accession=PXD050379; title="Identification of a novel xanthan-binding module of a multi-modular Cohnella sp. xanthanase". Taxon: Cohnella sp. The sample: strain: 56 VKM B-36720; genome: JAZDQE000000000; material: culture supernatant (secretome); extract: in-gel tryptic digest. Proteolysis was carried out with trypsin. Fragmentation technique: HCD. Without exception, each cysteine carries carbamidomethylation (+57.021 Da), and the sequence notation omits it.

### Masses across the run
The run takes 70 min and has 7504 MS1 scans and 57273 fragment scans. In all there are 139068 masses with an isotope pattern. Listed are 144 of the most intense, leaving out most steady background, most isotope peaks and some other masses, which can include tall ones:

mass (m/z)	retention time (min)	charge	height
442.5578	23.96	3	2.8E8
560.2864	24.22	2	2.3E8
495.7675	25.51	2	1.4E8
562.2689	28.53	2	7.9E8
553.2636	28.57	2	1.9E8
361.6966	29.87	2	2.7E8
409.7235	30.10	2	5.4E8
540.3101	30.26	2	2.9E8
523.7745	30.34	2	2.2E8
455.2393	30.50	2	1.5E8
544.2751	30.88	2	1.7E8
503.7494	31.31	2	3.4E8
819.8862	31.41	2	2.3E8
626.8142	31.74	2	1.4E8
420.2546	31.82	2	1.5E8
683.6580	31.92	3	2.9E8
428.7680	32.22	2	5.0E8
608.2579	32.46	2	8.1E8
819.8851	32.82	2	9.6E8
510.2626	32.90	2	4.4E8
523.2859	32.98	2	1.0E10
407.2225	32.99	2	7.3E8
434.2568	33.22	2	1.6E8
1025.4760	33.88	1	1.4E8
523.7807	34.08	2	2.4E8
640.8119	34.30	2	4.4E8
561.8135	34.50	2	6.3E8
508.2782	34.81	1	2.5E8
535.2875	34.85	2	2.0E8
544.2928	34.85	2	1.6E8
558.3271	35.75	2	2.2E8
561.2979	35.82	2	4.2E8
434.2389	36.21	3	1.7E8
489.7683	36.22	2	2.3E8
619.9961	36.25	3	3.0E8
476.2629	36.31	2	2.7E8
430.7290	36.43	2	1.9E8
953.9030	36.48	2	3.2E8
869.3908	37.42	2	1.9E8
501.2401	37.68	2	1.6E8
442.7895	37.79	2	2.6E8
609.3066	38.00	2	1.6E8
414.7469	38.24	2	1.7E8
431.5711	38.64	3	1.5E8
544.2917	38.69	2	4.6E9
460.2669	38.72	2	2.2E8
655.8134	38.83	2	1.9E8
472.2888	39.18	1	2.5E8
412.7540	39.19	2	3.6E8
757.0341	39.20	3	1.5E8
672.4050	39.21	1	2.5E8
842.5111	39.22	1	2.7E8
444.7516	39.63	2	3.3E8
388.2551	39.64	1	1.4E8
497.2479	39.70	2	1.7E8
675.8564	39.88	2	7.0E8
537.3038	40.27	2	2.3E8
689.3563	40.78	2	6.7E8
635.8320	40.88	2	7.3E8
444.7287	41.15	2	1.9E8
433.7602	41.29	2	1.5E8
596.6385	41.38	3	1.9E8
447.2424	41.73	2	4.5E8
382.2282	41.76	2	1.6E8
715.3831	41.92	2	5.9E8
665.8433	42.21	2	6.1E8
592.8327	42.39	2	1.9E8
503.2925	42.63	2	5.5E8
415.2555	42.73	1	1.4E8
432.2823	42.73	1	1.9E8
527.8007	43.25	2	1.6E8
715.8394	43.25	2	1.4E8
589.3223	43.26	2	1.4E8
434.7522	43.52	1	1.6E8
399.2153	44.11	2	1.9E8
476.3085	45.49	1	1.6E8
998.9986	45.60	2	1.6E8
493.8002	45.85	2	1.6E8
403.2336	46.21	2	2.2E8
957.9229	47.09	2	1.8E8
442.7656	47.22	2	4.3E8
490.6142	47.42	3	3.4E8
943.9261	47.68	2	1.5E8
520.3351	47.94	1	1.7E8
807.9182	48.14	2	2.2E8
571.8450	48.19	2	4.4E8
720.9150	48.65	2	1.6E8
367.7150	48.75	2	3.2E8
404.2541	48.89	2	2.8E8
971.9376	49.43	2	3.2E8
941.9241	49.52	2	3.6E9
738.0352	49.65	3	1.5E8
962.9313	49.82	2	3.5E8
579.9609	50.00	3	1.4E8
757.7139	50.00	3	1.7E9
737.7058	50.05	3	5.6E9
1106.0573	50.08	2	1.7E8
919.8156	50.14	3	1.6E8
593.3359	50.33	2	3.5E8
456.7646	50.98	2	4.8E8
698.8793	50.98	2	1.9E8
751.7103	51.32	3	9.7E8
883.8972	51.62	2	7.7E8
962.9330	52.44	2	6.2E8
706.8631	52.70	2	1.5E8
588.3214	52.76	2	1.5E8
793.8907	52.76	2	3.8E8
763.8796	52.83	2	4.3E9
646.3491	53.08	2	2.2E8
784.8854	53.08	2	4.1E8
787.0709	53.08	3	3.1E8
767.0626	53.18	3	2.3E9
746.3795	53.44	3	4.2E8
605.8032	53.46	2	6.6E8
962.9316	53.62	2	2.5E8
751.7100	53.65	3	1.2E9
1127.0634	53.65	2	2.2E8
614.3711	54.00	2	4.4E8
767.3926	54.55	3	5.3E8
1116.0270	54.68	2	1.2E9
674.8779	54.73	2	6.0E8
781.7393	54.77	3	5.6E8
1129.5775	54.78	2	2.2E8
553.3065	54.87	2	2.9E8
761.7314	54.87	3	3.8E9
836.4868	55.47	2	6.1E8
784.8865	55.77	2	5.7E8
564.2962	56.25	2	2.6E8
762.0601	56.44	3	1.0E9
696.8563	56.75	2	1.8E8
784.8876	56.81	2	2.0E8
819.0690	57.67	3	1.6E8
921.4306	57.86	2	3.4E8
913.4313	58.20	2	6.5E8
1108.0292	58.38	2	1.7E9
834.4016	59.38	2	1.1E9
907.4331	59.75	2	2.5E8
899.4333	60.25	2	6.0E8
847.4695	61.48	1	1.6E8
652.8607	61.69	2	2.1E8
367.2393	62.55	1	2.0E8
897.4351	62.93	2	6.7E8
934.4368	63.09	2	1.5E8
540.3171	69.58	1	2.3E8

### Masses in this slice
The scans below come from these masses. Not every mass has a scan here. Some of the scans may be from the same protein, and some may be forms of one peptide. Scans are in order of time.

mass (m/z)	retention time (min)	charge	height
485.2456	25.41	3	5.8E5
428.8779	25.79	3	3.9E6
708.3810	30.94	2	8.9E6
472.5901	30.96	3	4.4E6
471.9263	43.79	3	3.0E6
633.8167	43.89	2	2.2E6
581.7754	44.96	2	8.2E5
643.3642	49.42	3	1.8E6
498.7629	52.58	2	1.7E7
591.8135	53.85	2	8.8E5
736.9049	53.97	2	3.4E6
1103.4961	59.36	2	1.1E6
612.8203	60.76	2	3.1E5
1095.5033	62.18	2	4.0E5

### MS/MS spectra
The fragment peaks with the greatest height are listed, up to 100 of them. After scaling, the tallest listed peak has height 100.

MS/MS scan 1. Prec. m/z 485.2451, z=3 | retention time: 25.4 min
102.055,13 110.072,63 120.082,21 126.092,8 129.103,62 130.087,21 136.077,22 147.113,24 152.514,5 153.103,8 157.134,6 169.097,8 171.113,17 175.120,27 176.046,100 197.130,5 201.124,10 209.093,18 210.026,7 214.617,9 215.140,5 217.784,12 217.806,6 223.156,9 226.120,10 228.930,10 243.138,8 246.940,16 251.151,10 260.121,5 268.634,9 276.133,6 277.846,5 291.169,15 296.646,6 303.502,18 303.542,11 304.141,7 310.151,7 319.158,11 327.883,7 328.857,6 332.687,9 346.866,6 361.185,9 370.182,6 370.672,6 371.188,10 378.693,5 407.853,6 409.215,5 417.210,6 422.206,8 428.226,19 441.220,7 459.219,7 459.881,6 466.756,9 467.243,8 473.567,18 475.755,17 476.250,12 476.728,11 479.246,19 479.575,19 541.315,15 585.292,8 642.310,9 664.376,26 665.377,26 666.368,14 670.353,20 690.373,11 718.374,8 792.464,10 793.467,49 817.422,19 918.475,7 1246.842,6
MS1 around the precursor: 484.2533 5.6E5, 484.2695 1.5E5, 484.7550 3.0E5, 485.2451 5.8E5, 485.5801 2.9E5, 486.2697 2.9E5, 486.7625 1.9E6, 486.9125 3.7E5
Best hit: [+42.0106]-KNHNTFEIHGSK, probability 90%
Protein: Gfo/Idh/MocA family oxidoreductase (KB449_19400, A0ABT6TK90, Cohnella hashimotonis)
Peak assignments: 102.055 -> Imm-E | 110.072 -> Imm-H | 120.082 -> Imm-F | 129.103 -> y1-H2O | 130.087 -> y1-NH3 | 147.113 -> y1 | 171.113 -> b1 | 214.617 -> y4^2+ | 260.121 -> b4-NH3^2+ | 268.634 -> b4^2+ | 291.169 -> y3 | 310.151 -> b5-H2O^2+ | 319.158 -> b5^2+ | 409.215 -> y7^2+ | 428.226 -> y4 | 479.246 -> precursor-H2O^3+ | 479.575 -> precursor-NH3^3+ | 541.315 -> y5 | 585.292 -> y10^2+ | 642.310 -> y11^2+ | 670.353 -> y6 | 817.422 -> y7 | 918.475 -> y8

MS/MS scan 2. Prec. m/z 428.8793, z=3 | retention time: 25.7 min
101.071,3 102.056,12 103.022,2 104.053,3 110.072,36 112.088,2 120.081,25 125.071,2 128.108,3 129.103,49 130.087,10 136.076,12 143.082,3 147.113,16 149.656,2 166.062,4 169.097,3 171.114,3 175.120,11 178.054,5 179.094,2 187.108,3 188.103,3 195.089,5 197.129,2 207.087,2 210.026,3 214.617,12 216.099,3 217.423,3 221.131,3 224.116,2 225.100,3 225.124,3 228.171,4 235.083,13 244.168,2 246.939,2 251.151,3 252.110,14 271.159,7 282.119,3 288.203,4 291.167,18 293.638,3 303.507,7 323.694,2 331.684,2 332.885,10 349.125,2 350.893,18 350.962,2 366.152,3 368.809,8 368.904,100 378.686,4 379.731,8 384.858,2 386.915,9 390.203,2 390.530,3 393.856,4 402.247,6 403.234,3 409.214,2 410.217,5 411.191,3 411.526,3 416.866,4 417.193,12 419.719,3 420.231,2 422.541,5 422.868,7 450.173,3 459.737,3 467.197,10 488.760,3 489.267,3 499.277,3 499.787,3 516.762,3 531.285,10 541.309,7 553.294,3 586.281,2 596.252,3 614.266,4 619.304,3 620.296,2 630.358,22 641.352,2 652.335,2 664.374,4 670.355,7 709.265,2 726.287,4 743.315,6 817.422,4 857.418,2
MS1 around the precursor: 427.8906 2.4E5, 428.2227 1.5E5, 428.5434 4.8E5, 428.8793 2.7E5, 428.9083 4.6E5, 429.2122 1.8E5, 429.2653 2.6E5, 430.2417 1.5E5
Best hit: NHNTFEIHGSK via the M+1 peak, probability 99%
Protein: Gfo/Idh/MocA family oxidoreductase (KB449_19400, A0ABT6TK90, Cohnella hashimotonis)
Peak assignments: 102.056 -> Imm-E | 110.072 -> Imm-H | 120.081 -> Imm-F | 129.103 -> y1-H2O | 130.087 -> y1-NH3 | 147.113 -> y1 | 214.617 -> y4^2+ | 224.116 -> a2 | 225.100 -> b4-H2O^2+ | 235.083 -> b2-NH3 | 252.110 -> b2 | 271.159 -> y5^2+ | 282.119 -> internal HGS | 291.167 -> y3 | 349.125 -> b3-NH3 | 366.152 -> b3 | 390.203 -> internal FEI | 390.530 -> y10^3+ | 409.214 -> y7^2+ | 410.217 -> y4-H2O | 422.541 -> precursor-H2O^3+ | 422.868 -> precursor-NH3^3+ | 450.173 -> b4-NH3 | 459.737 -> y8^2+ | 467.197 -> b4 | 516.762 -> y9^2+ | 541.309 -> y5 | 596.252 -> b5-H2O | 614.266 -> b5 | 652.335 -> y6-H2O | 670.355 -> y6 | 726.287 -> b6-NH3 | 743.315 -> b6 | 817.422 -> y7

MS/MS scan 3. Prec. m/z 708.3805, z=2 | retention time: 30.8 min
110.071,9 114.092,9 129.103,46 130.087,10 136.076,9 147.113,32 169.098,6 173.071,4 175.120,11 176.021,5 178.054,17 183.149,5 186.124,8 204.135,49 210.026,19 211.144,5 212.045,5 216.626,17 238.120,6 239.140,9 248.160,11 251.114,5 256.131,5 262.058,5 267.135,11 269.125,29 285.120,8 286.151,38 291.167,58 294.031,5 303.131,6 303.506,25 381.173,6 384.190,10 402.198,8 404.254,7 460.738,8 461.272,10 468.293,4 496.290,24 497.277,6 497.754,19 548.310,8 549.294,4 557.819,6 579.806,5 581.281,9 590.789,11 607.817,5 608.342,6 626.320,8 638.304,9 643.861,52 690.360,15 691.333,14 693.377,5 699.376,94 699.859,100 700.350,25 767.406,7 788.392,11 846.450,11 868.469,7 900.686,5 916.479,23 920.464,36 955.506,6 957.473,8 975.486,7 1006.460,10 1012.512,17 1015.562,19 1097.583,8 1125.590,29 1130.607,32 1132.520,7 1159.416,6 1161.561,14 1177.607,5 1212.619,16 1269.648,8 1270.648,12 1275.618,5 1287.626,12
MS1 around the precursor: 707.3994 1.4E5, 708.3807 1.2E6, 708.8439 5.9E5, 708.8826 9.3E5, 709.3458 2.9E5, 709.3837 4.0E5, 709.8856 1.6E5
Best hit: Q[+0.9840]RPIPSSTSGLSGK, probability 99%
Protein: Gfo/Idh/MocA family oxidoreductase (KB449_19400, A0ABT6TK90, Cohnella hashimotonis)
Peak assignments: 129.103 -> y1-H2O | 130.087 -> y1-NH3 | 147.113 -> y1 | 183.149 -> internal PI-CO | 186.124 -> y2-H2O | 204.135 -> y2 | 211.144 -> internal PI | 269.125 -> b2-NH3 | 286.151 -> b2 | 291.167 -> y3 | 404.254 -> y4 | 460.738 -> y10^2+ | 461.272 -> y5 | 468.293 -> a4 | 496.290 -> b4 | 497.754 -> b10-H2O^2+ | 548.310 -> y6 | 626.320 -> b13-H2O^2+ | 643.861 -> y13^2+ | 699.376 -> precursor-H2O^2+ | 699.859 -> precursor-NH3^2+ | 767.406 -> b7 | 920.464 -> y10 | 1012.512 -> b10 | 1125.590 -> b11 | 1130.607 -> y12 | 1212.619 -> b12 | 1269.648 -> b13 | 1270.648 -> b13 13C

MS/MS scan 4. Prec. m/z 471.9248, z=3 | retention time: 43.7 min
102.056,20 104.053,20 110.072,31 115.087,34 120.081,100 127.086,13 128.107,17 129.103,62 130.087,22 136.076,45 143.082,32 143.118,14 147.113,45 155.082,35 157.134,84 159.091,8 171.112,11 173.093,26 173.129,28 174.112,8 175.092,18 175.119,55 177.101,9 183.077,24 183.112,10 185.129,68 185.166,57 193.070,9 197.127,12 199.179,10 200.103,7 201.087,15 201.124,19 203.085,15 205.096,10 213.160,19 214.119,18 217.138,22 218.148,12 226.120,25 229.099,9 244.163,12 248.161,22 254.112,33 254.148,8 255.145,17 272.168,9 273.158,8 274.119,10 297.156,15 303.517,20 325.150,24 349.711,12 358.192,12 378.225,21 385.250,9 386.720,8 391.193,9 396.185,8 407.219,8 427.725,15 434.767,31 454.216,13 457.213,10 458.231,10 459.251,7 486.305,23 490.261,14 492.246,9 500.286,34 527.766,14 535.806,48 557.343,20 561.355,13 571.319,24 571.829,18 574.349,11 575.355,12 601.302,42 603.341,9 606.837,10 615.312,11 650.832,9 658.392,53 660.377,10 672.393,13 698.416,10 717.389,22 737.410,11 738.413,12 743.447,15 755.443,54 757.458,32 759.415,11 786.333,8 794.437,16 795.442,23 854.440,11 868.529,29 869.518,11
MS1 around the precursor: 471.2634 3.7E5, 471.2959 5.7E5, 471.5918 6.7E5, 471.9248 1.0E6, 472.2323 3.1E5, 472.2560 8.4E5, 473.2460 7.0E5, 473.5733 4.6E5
Best hit: IVFAEHNLVTDR, probability 99%
Protein: Protein-glutamate O-methyltransferase CheR (KB449_21740, A0ABT6TNU0, Cohnella hashimotonis)
Peak assignments: 102.056 -> Imm-E | 110.072 -> Imm-H | 120.081 -> Imm-F | 175.119 -> y1 | 185.166 -> a2 | 213.160 -> b2 | 391.193 -> y3 | 427.725 -> y7^2+ | 490.261 -> y4 | 492.246 -> y8^2+ | 527.766 -> y9^2+ | 601.302 -> y10^2+ | 603.341 -> y5 | 650.832 -> y11^2+ | 717.389 -> y6 | 854.440 -> y7

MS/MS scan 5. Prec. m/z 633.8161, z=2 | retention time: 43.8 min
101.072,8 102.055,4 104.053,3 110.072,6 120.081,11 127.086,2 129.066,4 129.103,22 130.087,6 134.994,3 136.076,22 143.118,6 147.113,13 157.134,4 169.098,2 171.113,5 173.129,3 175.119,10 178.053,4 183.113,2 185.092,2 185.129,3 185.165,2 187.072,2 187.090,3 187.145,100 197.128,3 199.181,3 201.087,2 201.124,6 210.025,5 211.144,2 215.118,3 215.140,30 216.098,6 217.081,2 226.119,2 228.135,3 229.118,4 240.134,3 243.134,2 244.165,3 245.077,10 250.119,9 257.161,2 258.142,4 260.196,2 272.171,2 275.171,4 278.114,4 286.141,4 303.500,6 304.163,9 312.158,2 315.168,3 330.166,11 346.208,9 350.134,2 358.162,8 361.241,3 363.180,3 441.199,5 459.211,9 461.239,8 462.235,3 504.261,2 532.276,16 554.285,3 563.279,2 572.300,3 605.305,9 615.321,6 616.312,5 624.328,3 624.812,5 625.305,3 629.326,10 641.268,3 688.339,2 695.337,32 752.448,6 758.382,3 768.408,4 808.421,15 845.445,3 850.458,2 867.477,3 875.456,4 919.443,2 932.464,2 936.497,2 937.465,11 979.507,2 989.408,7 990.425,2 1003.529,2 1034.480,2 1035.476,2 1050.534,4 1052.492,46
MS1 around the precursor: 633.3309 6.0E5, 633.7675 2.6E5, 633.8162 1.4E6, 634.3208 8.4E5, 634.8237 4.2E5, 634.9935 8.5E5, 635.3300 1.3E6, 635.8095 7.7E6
Best hit: TLDELYADAQK, probability 99%
Protein: Extracellular solute-binding protein (KB449_17000, A0ABT6TLI8, Cohnella hashimotonis)
Peak assignments: 101.072 -> Imm-Q | 102.055 -> Imm-E | 129.103 -> y1-H2O | 130.087 -> y1-NH3 | 136.076 -> Imm-Y | 147.113 -> y1 | 187.072 -> internal AD | 187.145 -> a2 | 197.128 -> b2-H2O | 201.124 -> internal LD-CO | 215.140 -> b2 | 217.081 -> internal DE-CO | 229.118 -> internal LD | 243.134 -> internal EL | 245.077 -> internal DE | 257.161 -> y2-H2O | 258.142 -> y2-NH3 | 275.171 -> y2 | 312.158 -> b3-H2O | 330.166 -> b3 | 346.208 -> y3 | 350.134 -> internal YAD | 358.162 -> internal LDE | 441.199 -> b4-H2O | 459.211 -> b4 | 461.239 -> y4 | 532.276 -> y5 | 554.285 -> b5-H2O | 624.812 -> precursor-H2O^2+ | 625.305 -> precursor-NH3^2+ | 695.337 -> y6 | 808.421 -> y7 | 937.465 -> y8 | 1034.480 -> y9-H2O | 1035.476 -> y9-H2O 13C | 1052.492 -> y9

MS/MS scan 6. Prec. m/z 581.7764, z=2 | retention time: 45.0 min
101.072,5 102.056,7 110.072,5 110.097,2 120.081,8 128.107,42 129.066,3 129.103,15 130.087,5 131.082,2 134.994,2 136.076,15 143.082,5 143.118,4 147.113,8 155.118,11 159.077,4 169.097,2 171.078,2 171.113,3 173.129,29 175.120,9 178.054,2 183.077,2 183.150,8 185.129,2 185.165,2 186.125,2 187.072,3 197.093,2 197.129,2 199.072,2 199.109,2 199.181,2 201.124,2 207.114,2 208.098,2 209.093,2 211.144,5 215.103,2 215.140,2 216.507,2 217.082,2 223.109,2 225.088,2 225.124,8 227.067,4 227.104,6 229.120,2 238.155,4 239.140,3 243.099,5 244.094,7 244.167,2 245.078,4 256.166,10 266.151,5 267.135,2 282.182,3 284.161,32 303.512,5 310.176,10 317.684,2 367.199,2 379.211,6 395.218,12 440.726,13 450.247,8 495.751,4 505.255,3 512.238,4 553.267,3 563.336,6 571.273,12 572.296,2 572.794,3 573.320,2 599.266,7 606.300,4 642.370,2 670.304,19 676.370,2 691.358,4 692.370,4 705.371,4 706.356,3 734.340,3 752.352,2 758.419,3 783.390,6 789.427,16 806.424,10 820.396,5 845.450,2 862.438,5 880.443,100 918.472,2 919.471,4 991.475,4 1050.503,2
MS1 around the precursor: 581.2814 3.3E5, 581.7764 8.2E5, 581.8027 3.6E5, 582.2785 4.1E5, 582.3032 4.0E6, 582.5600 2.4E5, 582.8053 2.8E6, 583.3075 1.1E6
Best hit: EDEPELAGFR, probability 90%
Protein: Gfo/Idh/MocA family oxidoreductase (KB449_19400, A0ABT6TK90, Cohnella hashimotonis)
Peak assignments: 102.056 -> a1 | 120.081 -> Imm-F | 175.120 -> y1 | 217.082 -> a2 | 227.067 -> b2-H2O | 245.078 -> b2 | 379.211 -> y3 | 395.218 -> y7^2+ | 450.247 -> y4 | 563.336 -> y5 | 692.370 -> y6 | 789.427 -> y7 | 918.472 -> y8

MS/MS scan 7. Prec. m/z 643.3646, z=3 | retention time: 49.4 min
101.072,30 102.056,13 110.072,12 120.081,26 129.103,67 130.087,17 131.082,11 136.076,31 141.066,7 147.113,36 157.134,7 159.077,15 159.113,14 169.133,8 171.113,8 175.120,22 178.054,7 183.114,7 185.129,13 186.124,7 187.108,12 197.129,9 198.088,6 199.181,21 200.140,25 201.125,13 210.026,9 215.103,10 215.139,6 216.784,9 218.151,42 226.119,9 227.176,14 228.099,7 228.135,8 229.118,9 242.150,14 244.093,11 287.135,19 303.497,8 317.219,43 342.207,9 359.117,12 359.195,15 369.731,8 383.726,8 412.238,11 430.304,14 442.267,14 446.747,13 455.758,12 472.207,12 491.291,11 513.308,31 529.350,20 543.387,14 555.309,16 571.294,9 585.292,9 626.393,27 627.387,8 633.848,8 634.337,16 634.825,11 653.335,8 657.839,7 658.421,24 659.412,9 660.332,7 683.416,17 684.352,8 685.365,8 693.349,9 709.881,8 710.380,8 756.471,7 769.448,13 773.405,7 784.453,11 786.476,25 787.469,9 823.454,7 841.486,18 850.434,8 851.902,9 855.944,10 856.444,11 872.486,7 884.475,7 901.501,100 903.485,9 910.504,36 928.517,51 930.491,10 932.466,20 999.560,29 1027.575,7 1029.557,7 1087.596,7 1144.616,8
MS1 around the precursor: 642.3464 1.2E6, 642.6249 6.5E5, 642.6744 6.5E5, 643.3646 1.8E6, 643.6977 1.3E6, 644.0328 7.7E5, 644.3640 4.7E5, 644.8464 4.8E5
Best hit: KAEIALGTGSVDQDLIVAK, probability 99%
Protein: Extracellular solute-binding protein (KB449_17000, A0ABT6TLI8, Cohnella hashimotonis)
Peak assignments: 101.072 -> Imm-Q | 102.056 -> Imm-E | 129.103 -> y1-H2O | 130.087 -> y1-NH3 | 131.082 -> internal GT-CO | 141.066 -> internal GT-H2O | 147.113 -> y1 | 157.134 -> internal IA-CO | 159.077 -> internal GT | 159.113 -> y3^2+ | 171.113 -> internal LG | 183.114 -> b2-NH3 | 185.129 -> internal IA | 187.108 -> internal SV | 199.181 -> internal LI-CO | 200.140 -> b2 | 201.125 -> y2-NH3 | 215.103 -> internal VD | 218.151 -> y2 | 227.176 -> internal LI | 229.118 -> internal DL | 242.150 -> internal ALG | 244.093 -> internal DQ | 317.219 -> y3 | 342.207 -> b7^2+ | 359.117 -> internal DQD | 383.726 -> b8-H2O^2+ | 412.238 -> b9-H2O^2+ | 430.304 -> y4 | 442.267 -> b4 | 455.758 -> b10-H2O^2+ | 472.207 -> internal DQDL | 513.308 -> b5 | 543.387 -> y5 | 626.393 -> b6 | 658.421 -> y6 | 683.416 -> b7 | 684.352 -> b14-H2O^2+ | 693.349 -> b14^2+ | 769.448 -> y7-NH3 | 784.453 -> b8 | 786.476 -> y7 | 823.454 -> b9-H2O | 841.486 -> b9 | 856.444 -> y17-NH3^2+ | 884.475 -> y8-NH3 | 901.501 -> y8 | 910.504 -> b10-H2O | 928.517 -> b10 | 1027.575 -> b11 | 1087.596 -> y10 | 1144.616 -> y11

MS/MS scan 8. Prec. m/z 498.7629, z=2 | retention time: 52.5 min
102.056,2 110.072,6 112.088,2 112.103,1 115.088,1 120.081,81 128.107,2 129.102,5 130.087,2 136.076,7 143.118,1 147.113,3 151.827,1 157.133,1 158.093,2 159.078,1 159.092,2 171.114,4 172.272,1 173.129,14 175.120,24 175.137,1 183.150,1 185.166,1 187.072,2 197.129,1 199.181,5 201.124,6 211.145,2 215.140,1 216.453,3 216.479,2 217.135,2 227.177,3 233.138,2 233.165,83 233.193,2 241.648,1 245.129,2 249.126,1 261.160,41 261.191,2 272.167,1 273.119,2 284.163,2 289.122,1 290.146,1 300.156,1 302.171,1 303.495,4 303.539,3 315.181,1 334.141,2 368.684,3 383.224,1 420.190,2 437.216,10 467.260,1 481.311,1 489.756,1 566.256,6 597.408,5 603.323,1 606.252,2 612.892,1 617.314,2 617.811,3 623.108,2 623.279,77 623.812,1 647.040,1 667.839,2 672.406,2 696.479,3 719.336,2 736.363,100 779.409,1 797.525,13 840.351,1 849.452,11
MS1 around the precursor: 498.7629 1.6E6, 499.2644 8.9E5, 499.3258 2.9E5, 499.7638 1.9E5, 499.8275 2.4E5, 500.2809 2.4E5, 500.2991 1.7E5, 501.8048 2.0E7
Best hit: FLIGEFDR, probability 99%
Protein: Gfo/Idh/MocA family oxidoreductase (KB449_19400, A0ABT6TK90, Cohnella hashimotonis)
Peak assignments: 102.056 -> Imm-E | 112.088 -> Imm-R-NH3 | 120.081 -> Imm-F | 143.118 -> internal IG-CO | 158.093 -> y1-NH3 | 159.078 -> internal GE-CO | 171.114 -> internal IG | 175.120 -> y1 | 187.072 -> internal GE | 199.181 -> internal LI-CO | 227.177 -> internal LI | 233.165 -> a2 | 261.160 -> b2 | 273.119 -> y2-NH3 | 290.146 -> y2 | 300.156 -> internal IGE | 334.141 -> internal GEF | 368.684 -> y6^2+ | 420.190 -> y3-NH3 | 437.216 -> y3 | 489.756 -> precursor-H2O^2+ | 566.256 -> y4 | 606.252 -> y5-NH3 | 623.279 -> y5 | 719.336 -> y6-NH3 | 736.363 -> y6 | 849.452 -> y7

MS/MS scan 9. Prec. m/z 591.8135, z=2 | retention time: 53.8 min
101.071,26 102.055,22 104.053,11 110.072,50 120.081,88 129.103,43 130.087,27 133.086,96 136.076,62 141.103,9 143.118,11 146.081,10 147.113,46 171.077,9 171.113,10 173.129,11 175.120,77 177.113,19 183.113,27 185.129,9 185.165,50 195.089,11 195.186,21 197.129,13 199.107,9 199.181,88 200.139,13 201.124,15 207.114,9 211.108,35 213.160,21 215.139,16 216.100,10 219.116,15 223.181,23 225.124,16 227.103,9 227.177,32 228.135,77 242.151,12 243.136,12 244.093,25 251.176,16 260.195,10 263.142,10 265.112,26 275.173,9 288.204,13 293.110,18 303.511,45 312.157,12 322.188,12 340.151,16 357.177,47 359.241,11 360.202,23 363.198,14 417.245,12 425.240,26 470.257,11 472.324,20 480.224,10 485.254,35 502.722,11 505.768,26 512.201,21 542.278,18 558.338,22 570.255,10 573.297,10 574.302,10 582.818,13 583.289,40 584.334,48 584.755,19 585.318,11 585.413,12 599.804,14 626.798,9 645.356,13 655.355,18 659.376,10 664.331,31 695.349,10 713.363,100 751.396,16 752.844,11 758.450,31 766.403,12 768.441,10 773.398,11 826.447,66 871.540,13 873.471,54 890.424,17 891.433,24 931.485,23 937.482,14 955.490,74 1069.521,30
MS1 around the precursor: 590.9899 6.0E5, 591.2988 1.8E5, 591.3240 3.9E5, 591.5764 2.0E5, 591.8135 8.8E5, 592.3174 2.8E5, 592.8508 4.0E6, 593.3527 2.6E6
Best hit: LNELEVYFR, probability 99%
Protein: Gfo/Idh/MocA family oxidoreductase (KB449_19400, A0ABT6TK90, Cohnella hashimotonis)
Peak assignments: 102.055 -> Imm-E | 120.081 -> Imm-F | 136.076 -> Imm-Y | 175.120 -> y1 | 200.139 -> a2 | 211.108 -> b2-NH3 | 228.135 -> b2 | 322.188 -> y2 | 340.151 -> b3-NH3 | 357.177 -> b3 | 470.257 -> b4 | 485.254 -> y3 | 695.349 -> y5-H2O | 713.363 -> y5 | 826.447 -> y6 | 937.482 -> y7-H2O | 955.490 -> y7 | 1069.521 -> y8

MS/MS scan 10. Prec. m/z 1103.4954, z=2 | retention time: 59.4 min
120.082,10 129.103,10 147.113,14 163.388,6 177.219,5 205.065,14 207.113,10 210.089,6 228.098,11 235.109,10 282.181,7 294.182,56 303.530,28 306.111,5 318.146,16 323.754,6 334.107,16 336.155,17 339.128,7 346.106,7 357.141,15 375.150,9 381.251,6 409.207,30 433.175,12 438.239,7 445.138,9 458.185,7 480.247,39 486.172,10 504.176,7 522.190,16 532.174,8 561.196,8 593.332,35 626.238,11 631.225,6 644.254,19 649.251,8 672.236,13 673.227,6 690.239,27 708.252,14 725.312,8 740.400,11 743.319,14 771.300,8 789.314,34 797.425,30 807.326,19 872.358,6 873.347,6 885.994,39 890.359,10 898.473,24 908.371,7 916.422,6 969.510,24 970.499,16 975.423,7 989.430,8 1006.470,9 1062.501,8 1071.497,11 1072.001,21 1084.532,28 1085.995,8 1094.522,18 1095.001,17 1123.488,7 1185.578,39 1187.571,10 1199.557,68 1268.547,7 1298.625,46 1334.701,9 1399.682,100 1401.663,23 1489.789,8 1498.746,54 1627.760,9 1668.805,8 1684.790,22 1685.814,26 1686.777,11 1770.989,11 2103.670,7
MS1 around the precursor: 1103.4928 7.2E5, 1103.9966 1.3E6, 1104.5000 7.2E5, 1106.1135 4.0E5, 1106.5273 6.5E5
Best hit: GTSEM[+15.9949]GEVTVDDATGFLADFK, probability 99%
Protein: Gfo/Idh/MocA family oxidoreductase (KB449_19400, A0ABT6TK90, Cohnella hashimotonis)
Peak assignments: 120.082 -> Imm-F | 129.103 -> y1-H2O | 147.113 -> y1 | 205.065 -> internal M[+15.9949]G | 228.098 -> b3-H2O | 294.182 -> y2 | 334.107 -> internal EM[+15.9949]G | 357.141 -> b4-H2O | 375.150 -> b4 | 409.207 -> y3 | 433.175 -> internal M[+15.9949]GEV | 480.247 -> y4 | 504.176 -> b5-H2O | 522.190 -> b5 | 561.196 -> b6-H2O | 593.332 -> y5 | 644.254 -> b7-CH4SO | 690.239 -> b7-H2O | 708.252 -> b7 | 740.400 -> y6 | 743.319 -> b8-CH4SO | 789.314 -> b8-H2O | 797.425 -> y7 | 807.326 -> b8 | 890.359 -> b9-H2O | 898.473 -> y8 | 908.371 -> b9 | 916.422 -> y17^2+ | 969.510 -> y9 | 989.430 -> b10-H2O | 1071.497 -> precursor-CH4SO^2+ | 1072.001 -> precursor-CH4SO^2+ 13C | 1084.532 -> y10 | 1095.001 -> precursor-NH3^2+ | 1199.557 -> y11 | 1298.625 -> y12 | 1399.682 -> y13 | 1498.746 -> y14 | 1627.760 -> y15 | 1684.790 -> y16

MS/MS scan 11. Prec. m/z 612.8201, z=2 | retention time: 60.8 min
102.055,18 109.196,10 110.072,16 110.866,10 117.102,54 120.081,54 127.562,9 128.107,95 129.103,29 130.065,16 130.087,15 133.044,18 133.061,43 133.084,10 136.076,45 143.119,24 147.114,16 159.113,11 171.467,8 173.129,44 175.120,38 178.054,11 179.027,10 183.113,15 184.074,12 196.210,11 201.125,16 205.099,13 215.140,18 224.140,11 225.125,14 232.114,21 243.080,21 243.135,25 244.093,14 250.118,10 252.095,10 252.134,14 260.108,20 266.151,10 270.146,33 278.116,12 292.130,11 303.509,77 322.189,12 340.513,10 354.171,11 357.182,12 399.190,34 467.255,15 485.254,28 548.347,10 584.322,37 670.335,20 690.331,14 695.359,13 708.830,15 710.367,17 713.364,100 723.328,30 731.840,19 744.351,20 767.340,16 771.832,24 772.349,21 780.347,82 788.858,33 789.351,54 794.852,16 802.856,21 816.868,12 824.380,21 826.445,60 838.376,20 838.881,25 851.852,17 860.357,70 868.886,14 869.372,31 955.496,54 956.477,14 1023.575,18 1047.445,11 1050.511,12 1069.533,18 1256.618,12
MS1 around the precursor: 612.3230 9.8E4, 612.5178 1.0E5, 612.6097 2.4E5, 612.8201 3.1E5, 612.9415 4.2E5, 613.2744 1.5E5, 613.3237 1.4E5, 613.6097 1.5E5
Compared with scan 9, the neutral mass is about 42.01 Da heavier. The peaks in common include that scan's y1, y2, y3, y5, y6, y7 and y8. Shifted by that mass: that scan's b2 to 270.146, b3 to 399.190.
Best hit: [+42.0106]-LNELEVYFR, probability 90%
Protein: Gfo/Idh/MocA family oxidoreductase (KB449_19400, A0ABT6TK90, Cohnella hashimotonis)
Peak assignments: 102.055 -> Imm-E | 120.081 -> Imm-F | 128.107 -> a1 | 136.076 -> Imm-Y | 175.120 -> y1 | 252.134 -> b2-H2O | 270.146 -> b2 | 322.189 -> y2 | 357.182 -> y5^2+ | 399.190 -> b3 | 485.254 -> y3 | 584.322 -> y4 | 695.359 -> y5-H2O | 713.364 -> y5 | 826.445 -> y6 | 955.496 -> y7 | 1050.511 -> b8 | 1069.533 -> y8

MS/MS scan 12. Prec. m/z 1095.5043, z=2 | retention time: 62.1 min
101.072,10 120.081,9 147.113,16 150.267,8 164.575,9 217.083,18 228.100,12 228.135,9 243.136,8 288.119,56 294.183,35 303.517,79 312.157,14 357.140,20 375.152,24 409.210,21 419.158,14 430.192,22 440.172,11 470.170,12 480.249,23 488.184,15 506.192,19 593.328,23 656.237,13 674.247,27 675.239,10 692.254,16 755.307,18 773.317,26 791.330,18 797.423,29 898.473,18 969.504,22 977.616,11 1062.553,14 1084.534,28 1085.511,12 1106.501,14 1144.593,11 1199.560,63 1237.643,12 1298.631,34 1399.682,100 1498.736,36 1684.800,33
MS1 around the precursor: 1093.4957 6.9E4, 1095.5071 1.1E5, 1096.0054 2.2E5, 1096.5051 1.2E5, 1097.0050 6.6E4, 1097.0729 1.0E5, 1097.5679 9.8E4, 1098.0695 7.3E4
Relative to scan 10, this peptide measures about 15.98 Da lighter. Shared peaks include that scan's y8, y9, y10, y11, y12, y13, y14 and y16. Moved by the same mass: that scan's b7 to 692.254, b8 to 791.330.
Best hit: GTSEMGEVTVDDATGFLADFK, probability 99%
Protein: Gfo/Idh/MocA family oxidoreductase (KB449_19400, A0ABT6TK90, Cohnella hashimotonis)
Peak assignments: 120.081 -> Imm-F | 147.113 -> y1 | 217.083 -> internal SE | 228.100 -> b3-H2O | 288.119 -> internal DAT | 294.183 -> y2 | 357.140 -> b4-H2O | 375.152 -> b4 | 409.210 -> y3 | 480.249 -> y4 | 488.184 -> b5-H2O | 506.192 -> b5 | 593.328 -> y5 | 674.247 -> b7-H2O | 692.254 -> b7 | 773.317 -> b8-H2O | 791.330 -> b8 | 797.423 -> y7 | 898.473 -> y8 | 969.504 -> y9 | 1084.534 -> y10 | 1199.560 -> y11 | 1298.631 -> y12 | 1399.682 -> y13 | 1498.736 -> y14 | 1684.800 -> y16

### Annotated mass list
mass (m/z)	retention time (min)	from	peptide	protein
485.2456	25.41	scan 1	[+42.0106]-KNHNTFEIHGSK	Gfo/Idh/MocA family oxidoreductase (A0ABT6TK90)
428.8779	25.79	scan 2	NHNTFEIHGSK via the M+1 peak	Gfo/Idh/MocA family oxidoreductase (A0ABT6TK90)
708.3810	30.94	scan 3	Q[+0.9840]RPIPSSTSGLSGK	Gfo/Idh/MocA family oxidoreductase (A0ABT6TK90)
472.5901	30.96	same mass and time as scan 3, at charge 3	Q[+0.9840]RPIPSSTSGLSGK	Gfo/Idh/MocA family oxidoreductase (A0ABT6TK90)
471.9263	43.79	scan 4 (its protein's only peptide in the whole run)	IVFAEHNLVTDR	Protein-glutamate O-methyltransferase CheR (A0ABT6TNU0) (rests on one peptide)
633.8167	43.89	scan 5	TLDELYADAQK	Extracellular solute-binding protein (A0ABT6TLI8)
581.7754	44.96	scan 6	EDEPELAGFR	Gfo/Idh/MocA family oxidoreductase (A0ABT6TK90)
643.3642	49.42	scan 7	KAEIALGTGSVDQDLIVAK	Extracellular solute-binding protein (A0ABT6TLI8)
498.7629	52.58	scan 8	FLIGEFDR	Gfo/Idh/MocA family oxidoreductase (A0ABT6TK90)
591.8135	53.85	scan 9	LNELEVYFR	Gfo/Idh/MocA family oxidoreductase (A0ABT6TK90)
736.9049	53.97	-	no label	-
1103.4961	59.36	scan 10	GTSEM[+15.9949]GEVTVDDATGFLADFK	Gfo/Idh/MocA family oxidoreductase (A0ABT6TK90)
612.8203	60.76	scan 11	[+42.0106]-LNELEVYFR	Gfo/Idh/MocA family oxidoreductase (A0ABT6TK90)
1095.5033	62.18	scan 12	GTSEMGEVTVDDATGFLADFK	Gfo/Idh/MocA family oxidoreductase (A0ABT6TK90)

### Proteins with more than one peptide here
- Scans 1, 2, 3, 6, 8, 9, 10, 11 and 12: 7 peptides of Gfo/Idh/MocA family oxidoreductase (KB449_19400, A0ABT6TK90, Cohnella hashimotonis). These scans cover residues 192-199, 210-244, 261-272 and 282-300 of its 377 residues.
- Scans 5 and 7: 2 peptides of Extracellular solute-binding protein (KB449_17000, A0ABT6TLI8, Cohnella hashimotonis). These scans cover residues 187-197 and 404-422 of its 444 residues.